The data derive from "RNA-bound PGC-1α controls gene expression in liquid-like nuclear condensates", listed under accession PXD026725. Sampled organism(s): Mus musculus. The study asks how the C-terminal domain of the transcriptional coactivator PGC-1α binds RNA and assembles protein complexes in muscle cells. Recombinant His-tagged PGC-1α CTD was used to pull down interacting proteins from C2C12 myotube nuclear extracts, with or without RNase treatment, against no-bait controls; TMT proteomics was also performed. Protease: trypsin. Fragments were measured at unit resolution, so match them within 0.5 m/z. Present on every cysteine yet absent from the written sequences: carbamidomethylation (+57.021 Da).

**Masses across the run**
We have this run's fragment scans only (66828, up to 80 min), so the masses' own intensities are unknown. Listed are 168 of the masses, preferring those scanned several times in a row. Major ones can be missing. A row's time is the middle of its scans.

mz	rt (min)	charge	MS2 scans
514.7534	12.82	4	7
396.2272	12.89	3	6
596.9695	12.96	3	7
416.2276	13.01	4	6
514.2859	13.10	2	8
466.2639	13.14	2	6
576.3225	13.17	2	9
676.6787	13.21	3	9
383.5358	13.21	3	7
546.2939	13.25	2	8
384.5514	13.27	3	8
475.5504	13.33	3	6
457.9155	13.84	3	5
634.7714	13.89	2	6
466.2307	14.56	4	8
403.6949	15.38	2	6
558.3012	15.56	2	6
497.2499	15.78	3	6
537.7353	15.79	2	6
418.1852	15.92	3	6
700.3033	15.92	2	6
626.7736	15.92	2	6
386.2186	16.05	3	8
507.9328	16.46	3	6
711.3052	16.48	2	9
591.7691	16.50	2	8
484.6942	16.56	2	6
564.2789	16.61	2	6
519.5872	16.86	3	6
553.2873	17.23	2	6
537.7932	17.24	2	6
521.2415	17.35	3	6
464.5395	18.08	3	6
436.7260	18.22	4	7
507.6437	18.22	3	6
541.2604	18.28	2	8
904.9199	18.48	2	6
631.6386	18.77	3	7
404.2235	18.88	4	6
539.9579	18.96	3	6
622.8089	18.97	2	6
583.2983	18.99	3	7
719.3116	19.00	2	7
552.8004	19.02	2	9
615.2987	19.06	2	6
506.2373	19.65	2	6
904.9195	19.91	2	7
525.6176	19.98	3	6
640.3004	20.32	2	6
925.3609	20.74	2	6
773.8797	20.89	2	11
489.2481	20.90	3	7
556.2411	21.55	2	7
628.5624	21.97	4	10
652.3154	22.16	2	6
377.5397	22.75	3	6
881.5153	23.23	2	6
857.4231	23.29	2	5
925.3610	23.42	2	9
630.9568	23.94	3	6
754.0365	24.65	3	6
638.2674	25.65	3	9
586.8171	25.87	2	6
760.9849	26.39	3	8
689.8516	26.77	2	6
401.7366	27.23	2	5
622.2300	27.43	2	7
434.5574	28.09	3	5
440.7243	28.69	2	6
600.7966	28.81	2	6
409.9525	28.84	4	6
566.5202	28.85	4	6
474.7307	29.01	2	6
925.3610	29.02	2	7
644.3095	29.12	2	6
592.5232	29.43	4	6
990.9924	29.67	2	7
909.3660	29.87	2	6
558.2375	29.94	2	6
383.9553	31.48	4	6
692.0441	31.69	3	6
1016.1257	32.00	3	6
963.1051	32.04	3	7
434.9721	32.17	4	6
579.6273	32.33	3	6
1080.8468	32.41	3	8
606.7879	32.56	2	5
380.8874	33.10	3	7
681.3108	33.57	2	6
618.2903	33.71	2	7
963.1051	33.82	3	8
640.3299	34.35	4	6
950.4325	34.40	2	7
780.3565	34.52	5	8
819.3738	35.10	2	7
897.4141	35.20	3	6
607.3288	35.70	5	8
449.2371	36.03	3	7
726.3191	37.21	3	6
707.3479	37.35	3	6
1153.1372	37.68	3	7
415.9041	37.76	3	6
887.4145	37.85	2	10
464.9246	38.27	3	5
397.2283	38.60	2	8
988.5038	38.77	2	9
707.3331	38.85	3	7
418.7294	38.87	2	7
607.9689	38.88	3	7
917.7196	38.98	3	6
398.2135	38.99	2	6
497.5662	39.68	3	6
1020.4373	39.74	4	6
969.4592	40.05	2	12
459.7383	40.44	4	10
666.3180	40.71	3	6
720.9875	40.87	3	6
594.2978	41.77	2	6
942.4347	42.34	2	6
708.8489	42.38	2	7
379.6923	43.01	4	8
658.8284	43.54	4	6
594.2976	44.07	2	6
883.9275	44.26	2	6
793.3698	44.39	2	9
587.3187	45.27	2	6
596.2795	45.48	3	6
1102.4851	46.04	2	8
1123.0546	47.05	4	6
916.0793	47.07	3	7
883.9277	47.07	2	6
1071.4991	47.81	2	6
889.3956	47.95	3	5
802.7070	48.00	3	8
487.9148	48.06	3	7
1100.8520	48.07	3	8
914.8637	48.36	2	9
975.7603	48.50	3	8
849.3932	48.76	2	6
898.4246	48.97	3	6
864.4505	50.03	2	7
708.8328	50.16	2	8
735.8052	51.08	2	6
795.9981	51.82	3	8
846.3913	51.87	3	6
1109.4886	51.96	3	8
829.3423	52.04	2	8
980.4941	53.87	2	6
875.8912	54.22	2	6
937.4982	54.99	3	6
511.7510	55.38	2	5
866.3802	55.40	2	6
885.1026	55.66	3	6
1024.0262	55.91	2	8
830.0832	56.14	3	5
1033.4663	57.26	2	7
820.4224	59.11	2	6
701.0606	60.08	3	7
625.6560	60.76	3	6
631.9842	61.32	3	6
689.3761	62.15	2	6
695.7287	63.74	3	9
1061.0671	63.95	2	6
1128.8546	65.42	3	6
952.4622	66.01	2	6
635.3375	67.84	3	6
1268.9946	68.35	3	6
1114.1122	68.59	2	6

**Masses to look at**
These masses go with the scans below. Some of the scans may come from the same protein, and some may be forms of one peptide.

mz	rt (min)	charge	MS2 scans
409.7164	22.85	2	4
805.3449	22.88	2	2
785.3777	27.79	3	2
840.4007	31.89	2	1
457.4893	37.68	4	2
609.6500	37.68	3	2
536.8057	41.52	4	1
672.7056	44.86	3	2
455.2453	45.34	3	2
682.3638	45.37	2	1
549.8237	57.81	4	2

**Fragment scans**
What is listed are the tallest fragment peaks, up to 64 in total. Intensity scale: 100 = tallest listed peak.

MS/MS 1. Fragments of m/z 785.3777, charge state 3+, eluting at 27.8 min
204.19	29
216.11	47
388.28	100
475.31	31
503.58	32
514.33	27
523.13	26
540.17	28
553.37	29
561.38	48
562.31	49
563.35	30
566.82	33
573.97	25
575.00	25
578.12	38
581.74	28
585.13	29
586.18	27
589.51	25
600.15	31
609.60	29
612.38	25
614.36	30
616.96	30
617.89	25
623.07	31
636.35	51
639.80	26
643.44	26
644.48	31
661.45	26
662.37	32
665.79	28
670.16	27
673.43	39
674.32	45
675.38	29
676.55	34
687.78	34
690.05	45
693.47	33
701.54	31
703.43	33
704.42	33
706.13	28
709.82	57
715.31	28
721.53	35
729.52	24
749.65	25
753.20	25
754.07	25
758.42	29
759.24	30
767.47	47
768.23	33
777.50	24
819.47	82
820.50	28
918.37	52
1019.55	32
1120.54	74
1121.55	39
Peptide call: SKEDSKTETDITTVEQSSPSGK
Confidence: 0.99
Explained peaks: [(204.19, "y2"), (216.11, "b2"), (388.28, "y4"), (475.31, "y5"), (562.31, "y6"), (758.42, "b7-18"), (819.47, "y8"), (820.50, "y8 13C"), (918.37, "y9"), (1019.55, "y10"), (1120.54, "y11")]

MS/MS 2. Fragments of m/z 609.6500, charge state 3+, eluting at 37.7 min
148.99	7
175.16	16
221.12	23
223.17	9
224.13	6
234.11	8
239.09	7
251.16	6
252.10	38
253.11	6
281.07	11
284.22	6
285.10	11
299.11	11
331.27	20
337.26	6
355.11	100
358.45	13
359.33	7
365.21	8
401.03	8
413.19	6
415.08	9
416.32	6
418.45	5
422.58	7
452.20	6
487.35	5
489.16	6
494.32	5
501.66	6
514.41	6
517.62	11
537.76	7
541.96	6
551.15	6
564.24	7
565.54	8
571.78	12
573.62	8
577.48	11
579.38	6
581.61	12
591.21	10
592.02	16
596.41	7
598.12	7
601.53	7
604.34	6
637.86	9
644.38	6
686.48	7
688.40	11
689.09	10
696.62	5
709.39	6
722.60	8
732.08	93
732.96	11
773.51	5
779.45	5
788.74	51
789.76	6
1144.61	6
Peptide call: GGHLSTLSTEEIRDGVR
Confidence: 0.99
Explained peaks: [(175.16, "y1"), (234.11, "b3-18"), (252.10, "b3"), (331.27, "y3"), (358.45, "y6^2+"), (365.21, "b4"), (452.20, "b5"), (487.35, "y8^2+"), (537.76, "y9^2+"), (571.78, "y15^3+"), (581.61, "y10^2+"), (637.86, "y11^2+"), (688.40, "y12^2+"), (732.08, "y13^2+"), (788.74, "y14^2+"), (1144.61, "y10-17")]

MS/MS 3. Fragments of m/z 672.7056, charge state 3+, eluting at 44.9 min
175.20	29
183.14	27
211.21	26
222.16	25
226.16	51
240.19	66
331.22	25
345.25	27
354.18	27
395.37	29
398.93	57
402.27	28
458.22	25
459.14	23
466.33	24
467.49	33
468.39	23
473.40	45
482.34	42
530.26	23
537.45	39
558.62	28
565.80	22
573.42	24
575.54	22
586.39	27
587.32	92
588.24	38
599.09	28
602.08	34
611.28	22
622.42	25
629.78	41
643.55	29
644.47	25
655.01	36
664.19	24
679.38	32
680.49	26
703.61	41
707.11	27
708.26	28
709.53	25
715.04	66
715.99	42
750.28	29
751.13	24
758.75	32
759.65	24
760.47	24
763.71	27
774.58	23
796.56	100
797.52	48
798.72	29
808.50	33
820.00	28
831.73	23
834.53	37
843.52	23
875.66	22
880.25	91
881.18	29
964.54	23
Peptide call: EKPQQHSFTHPLLAAALK
Confidence: 0.99
Explained peaks: [(331.22, "y3"), (398.93, "y8^2+"), (402.27, "y4"), (466.33, "b4-17"), (467.49, "y9^2+"), (473.40, "y5"), (586.39, "y6"), (587.32, "y16^3+"), (611.28, "b5"), (629.78, "y17^3+"), (703.61, "y13^2+"), (796.56, "y8"), (797.52, "y8 13C"), (831.73, "y15^2+"), (843.52, "b15^2+"), (880.25, "y16^2+"), (964.54, "b8-18")]

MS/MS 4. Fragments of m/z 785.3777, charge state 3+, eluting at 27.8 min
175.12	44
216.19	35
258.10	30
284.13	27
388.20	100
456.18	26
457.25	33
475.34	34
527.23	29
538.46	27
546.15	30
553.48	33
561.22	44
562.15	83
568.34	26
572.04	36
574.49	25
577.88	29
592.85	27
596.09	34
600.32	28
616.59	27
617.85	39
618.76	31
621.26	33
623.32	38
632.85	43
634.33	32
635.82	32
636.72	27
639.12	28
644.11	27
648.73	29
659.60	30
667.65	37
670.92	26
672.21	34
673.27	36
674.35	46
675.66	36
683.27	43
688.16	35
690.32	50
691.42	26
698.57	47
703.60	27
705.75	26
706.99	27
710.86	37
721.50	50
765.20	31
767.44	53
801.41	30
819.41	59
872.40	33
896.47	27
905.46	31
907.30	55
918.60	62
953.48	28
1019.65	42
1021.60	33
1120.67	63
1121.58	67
The same precursor as scan 1 and at about the same time. Shared peaks include scan 1's b2, y4, y5, y6, y8, y9, y10 and y11.
Peptide call: SKEDSKTETDITTVEQSSPSGK
Confidence: 0.99
Explained peaks: [(216.19, "b2"), (388.20, "y4"), (475.34, "y5"), (561.22, "y11^2+ or b10^2+"), (562.15, "y6"), (670.92, "y19^3+"), (690.32, "y7"), (691.42, "y7 13C"), (819.41, "y8"), (905.46, "b8"), (918.60, "y9"), (1019.65, "y10"), (1120.67, "y11"), (1121.58, "b10")]

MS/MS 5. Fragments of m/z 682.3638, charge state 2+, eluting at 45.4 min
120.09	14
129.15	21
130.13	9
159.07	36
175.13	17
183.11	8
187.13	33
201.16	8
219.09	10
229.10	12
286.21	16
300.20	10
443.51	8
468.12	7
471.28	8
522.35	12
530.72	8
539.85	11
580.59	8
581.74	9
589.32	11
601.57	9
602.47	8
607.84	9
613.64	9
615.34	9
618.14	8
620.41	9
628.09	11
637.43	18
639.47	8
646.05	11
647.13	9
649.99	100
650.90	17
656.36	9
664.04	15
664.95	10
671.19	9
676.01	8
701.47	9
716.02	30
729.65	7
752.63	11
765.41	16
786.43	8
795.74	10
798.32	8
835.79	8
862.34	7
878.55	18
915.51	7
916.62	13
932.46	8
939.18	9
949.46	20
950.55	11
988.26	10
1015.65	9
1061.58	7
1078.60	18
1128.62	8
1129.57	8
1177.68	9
Peptide call: SVVEALKDNFNK
Confidence: 0.99
Explained peaks: [(120.09, "imm. F"), (129.15, "y1-18"), (159.07, "a2"), (187.13, "b2"), (286.21, "b3"), (522.35, "y4"), (530.72, "y9-18^2+"), (539.85, "y9^2+"), (589.32, "y10^2+"), (637.43, "y5"), (765.41, "y6"), (878.55, "y7"), (949.46, "y8"), (950.55, "y8 13C"), (1061.58, "y9-17"), (1078.60, "y9"), (1177.68, "y10")]

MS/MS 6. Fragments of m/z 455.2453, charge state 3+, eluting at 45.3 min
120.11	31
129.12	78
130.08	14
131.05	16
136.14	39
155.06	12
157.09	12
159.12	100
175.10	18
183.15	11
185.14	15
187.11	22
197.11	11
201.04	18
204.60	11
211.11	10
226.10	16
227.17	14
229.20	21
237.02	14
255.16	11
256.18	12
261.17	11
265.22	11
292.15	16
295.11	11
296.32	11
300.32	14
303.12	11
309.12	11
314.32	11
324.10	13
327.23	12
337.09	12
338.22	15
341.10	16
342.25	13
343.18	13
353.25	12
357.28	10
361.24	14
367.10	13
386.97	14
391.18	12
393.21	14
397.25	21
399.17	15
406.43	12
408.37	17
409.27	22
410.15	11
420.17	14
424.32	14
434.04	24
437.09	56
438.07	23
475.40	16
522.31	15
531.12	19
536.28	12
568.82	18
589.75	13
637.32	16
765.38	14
The same neutral mass as scan 5, in a different charge state and at about the same time. The peaks in common include that scan's b2, y4, y5 and y6.
Peptide call: SVVEALKDNFNK
Confidence: 0.99
Explained peaks: [(120.11, "imm. F"), (129.12, "y1-18"), (159.12, "a2"), (187.11, "b2"), (261.17, "y2"), (300.32, "b6^2+"), (397.25, "b4-18"), (408.37, "y3"), (475.40, "y8^2+"), (522.31, "y4"), (637.32, "y5"), (765.38, "y6")]

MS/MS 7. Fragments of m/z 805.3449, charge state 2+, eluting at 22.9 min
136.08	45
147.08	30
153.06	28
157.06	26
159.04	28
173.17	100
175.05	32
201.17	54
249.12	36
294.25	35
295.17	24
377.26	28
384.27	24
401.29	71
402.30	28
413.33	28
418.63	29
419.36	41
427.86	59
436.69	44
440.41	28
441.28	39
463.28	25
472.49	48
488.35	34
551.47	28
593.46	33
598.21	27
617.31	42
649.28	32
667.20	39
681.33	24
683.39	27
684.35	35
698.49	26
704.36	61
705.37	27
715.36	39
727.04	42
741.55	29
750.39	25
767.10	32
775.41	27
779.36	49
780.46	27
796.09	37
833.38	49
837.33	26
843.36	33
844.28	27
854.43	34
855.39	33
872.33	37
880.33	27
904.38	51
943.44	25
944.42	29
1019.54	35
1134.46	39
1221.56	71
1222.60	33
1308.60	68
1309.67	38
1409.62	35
Peptide call: SLTSSDDAESSEPER
Confidence: 0.99
Explained peaks: [(157.06, "y1-18"), (173.17, "a2"), (175.05, "y1"), (201.17, "b2"), (384.27, "y3-17"), (401.29, "y3"), (617.31, "y5"), (704.36, "y6"), (796.09, "precursor-18^2+"), (833.38, "y7"), (904.38, "y8"), (1019.54, "y9"), (1134.46, "y10"), (1221.56, "y11"), (1222.60, "y11 13C"), (1308.60, "y12"), (1309.67, "y12 13C"), (1409.62, "y13")]

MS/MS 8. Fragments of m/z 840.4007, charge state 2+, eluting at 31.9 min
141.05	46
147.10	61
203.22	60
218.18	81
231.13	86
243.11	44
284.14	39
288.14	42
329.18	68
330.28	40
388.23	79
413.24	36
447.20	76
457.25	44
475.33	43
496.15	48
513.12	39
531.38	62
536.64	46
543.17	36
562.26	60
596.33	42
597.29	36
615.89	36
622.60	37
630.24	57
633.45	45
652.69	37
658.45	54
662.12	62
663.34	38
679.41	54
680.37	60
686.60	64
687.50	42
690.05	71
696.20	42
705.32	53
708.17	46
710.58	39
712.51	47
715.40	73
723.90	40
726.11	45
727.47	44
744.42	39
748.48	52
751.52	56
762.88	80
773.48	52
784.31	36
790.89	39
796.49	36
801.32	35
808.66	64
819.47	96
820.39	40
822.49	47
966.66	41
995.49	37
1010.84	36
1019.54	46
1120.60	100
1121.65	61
Relative to scan 1, the neutral mass is about 674.32 Da lighter. Shared peaks include that scan's y4, y5, y6, y8, y10 and y11.
Peptide call: TETDITTVEQSSPSGK
Confidence: 0.99
Explained peaks: [(147.10, "y1"), (203.22, "a2"), (231.13, "b2"), (388.23, "y4"), (447.20, "b4"), (475.33, "y5"), (562.26, "y6"), (819.47, "y8"), (820.39, "y8 13C"), (1019.54, "y10"), (1120.60, "y11"), (1121.65, "y11 13C")]

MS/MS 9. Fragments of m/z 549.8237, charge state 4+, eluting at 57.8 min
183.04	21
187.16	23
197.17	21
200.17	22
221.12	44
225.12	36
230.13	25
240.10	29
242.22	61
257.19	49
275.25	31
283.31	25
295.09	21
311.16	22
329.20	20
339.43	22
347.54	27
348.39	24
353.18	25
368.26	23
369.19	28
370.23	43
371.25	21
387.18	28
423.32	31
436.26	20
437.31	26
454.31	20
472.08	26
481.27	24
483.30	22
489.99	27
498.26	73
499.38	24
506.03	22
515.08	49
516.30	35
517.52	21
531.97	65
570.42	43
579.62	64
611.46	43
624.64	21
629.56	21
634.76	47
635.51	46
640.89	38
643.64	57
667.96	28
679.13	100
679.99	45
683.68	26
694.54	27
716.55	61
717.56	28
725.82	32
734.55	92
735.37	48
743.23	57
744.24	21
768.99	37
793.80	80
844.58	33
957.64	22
Peptide call: LQQQLTQAQEALKSLGALKK
Confidence: 0.99
Explained peaks: [(242.22, "b2"), (257.19, "y2-18"), (275.25, "y2"), (353.18, "b3-17"), (370.23, "b3"), (481.27, "b4-17"), (498.26, "b4"), (506.03, "y10-18^2+"), (515.08, "y10^2+"), (579.62, "y11^2+"), (629.56, "y6"), (643.64, "y12^2+"), (667.96, "b12-18^2+"), (679.13, "y13^2+"), (716.55, "y7"), (717.56, "y7 13C"), (743.23, "y14^2+"), (793.80, "y15^2+"), (844.58, "y8"), (957.64, "y9")]

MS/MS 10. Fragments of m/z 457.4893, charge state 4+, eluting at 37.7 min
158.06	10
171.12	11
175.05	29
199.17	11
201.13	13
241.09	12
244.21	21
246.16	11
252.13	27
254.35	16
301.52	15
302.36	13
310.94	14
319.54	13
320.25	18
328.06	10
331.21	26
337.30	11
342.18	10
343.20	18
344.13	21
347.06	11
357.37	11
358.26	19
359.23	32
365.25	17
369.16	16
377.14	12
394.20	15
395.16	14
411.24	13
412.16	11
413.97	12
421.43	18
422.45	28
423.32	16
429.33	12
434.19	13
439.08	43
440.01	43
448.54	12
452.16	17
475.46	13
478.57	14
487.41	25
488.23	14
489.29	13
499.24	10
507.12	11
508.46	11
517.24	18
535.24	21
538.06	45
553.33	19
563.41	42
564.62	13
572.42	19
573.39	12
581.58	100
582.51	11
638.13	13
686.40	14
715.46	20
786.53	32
Same neutral mass as scan 2, at another charge and at about the same time. The peaks in common include that scan's b4, b5, y1, y3, y8^2+, y9^2+, y10^2+ and y11^2+.
Peptide call: GGHLSTLSTEEIRDGVR
Confidence: 0.99
Explained peaks: [(158.06, "y1-17"), (175.05, "y1"), (252.13, "b3"), (331.21, "y3"), (359.23, "y9^3+"), (365.25, "b4"), (377.14, "b8^2+"), (434.19, "b5-18"), (452.16, "b5"), (487.41, "y8^2+"), (535.24, "b6-18"), (538.06, "y9^2+"), (553.33, "b6"), (581.58, "y10^2+"), (638.13, "y11^2+"), (715.46, "y6")]

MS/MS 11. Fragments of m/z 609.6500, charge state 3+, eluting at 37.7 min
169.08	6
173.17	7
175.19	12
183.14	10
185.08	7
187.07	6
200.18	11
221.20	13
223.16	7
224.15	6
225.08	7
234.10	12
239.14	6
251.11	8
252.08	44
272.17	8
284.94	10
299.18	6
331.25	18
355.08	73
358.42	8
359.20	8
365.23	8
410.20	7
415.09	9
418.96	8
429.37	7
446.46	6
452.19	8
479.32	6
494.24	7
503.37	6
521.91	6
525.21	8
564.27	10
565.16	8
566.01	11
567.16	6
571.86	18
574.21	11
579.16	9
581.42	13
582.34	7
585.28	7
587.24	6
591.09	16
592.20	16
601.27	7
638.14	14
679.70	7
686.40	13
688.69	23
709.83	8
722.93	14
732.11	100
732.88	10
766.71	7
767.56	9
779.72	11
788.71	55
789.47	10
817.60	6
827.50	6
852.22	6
The same precursor as scan 2 and at about the same time. The peaks in common include that scan's y3, y6^2+, y10^2+, y11^2+, y12^2+, y13^2+, y14^2+ and y15^3+.
Peptide call: GGHLSTLSTEEIRDGVR
Confidence: 0.99
Explained peaks: [(175.19, "y1"), (183.14, "b4^2+"), (234.10, "b3-18"), (252.08, "b3"), (331.25, "y3"), (358.42, "y6^2+"), (359.20, "y9^3+"), (365.23, "b4"), (418.96, "b9-18^2+"), (446.46, "y4"), (452.19, "b5"), (571.86, "y15^3+"), (581.42, "y10^2+"), (638.14, "y11^2+"), (688.69, "y12^2+"), (732.11, "y13^2+"), (788.71, "y14^2+")]

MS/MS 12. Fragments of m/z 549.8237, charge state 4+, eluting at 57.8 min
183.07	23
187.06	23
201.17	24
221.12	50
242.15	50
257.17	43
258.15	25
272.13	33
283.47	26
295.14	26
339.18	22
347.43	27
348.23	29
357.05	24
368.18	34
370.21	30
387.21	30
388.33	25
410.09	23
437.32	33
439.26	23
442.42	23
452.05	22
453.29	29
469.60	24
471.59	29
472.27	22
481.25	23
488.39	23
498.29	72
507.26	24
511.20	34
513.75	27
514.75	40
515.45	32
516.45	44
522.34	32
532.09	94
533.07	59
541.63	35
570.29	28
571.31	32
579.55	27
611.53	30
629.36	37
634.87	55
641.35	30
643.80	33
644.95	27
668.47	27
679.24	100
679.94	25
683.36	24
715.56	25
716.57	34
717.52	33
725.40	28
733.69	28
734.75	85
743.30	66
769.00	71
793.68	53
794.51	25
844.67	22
The same precursor as scan 9 and at about the same time. Shared peaks include scan 9's y7, y8, y10^2+, y11^2+, y12^2+, y13^2+, y14^2+ and y15^2+.
Peptide call: LQQQLTQAQEALKSLGALKK
Confidence: 0.99
Explained peaks: [(242.15, "b2"), (257.17, "y2-18"), (370.21, "b3"), (442.42, "y4-17"), (453.29, "y13^3+"), (481.25, "b4-17"), (498.29, "b4"), (514.75, "y10^2+"), (516.45, "y5"), (579.55, "y11^2+"), (629.36, "y6"), (643.80, "y12^2+"), (679.24, "y13^2+"), (716.57, "y7"), (743.30, "y14^2+"), (793.68, "y15^2+"), (844.67, "y8")]

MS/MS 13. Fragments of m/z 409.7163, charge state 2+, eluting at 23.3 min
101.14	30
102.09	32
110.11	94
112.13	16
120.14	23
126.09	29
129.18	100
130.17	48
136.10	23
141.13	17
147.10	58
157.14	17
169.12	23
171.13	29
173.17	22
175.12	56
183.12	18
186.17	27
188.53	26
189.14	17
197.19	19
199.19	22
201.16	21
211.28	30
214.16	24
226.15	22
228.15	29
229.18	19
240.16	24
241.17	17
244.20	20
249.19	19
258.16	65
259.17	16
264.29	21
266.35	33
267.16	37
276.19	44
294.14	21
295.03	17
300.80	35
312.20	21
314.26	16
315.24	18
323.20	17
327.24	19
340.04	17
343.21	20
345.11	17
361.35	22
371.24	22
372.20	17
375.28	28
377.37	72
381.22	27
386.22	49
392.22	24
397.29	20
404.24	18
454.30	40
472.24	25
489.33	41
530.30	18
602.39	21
Peptide call: ESLNVEK
Confidence: 0.99
Explained peaks: [(102.09, "a1"), (129.18, "y1-18"), (147.10, "y1"), (189.14, "a2"), (199.19, "b2-18"), (276.19, "y2"), (312.20, "b3-18"), (375.28, "y3"), (489.33, "y4"), (602.39, "y5")]

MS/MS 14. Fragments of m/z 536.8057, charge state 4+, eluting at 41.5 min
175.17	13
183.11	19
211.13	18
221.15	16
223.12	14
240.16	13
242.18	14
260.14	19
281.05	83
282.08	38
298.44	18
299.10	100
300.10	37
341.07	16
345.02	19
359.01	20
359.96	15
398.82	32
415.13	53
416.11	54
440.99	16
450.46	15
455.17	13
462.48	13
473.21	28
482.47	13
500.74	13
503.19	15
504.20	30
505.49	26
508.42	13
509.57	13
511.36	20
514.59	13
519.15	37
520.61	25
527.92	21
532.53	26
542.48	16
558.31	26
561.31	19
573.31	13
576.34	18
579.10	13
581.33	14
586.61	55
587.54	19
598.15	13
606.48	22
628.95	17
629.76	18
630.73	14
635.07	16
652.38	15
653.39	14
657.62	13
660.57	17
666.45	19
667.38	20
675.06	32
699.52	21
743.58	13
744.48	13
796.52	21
Relative to scan 3, this peptide measures about 128.10 Da heavier. Shared peaks include scan 3's y5, y6 and y8.
Peptide call: KEKPQQHSFTHPLLAAALK
Confidence: 0.99
Explained peaks: [(240.16, "b2-18"), (242.18, "y2-18 or b4^2+"), (260.14, "y2"), (473.21, "y5"), (482.47, "b8^2+"), (532.53, "precursor-18^4+"), (586.61, "y6"), (587.54, "y6 13C"), (606.48, "b10^2+"), (635.07, "y12^2+"), (675.06, "b11^2+"), (699.52, "y7"), (796.52, "y8")]

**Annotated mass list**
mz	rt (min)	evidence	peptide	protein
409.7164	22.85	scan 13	ESLNVEK	Bod1l
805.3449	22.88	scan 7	SLTSSDDAESSEPER	Bod1l
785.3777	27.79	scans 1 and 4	SKEDSKTETDITTVEQSSPSGK	Bod1l
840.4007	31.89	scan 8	TETDITTVEQSSPSGK	Bod1l
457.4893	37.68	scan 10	GGHLSTLSTEEIRDGVR	Bod1l
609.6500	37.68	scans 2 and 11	GGHLSTLSTEEIRDGVR	Bod1l
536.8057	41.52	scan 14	KEKPQQHSFTHPLLAAALK	Tbl2
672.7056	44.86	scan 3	EKPQQHSFTHPLLAAALK	Tbl2
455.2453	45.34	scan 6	SVVEALKDNFNK	Mrrf
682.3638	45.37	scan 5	SVVEALKDNFNK	Mrrf
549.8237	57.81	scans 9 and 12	LQQQLTQAQEALKSLGALKK	Tbl2

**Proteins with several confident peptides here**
- Scans 1, 2, 4, 7, 8, 10, 11 and 13: 5 peptides of Biorientation of chromosomes in cell division protein 1-like 1 (Bod1l, E9Q6J5). These scans cover residues 2057-2073, 2649-2655, 2824-2845 and 2888-2902 of its 3032 residues.
- Scans 3, 9, 12 and 14: 3 peptides of Transducin beta-like protein 2 (Tbl2, Q9R099). These scans cover residues 65-83 and 423-442 of its 442 residues.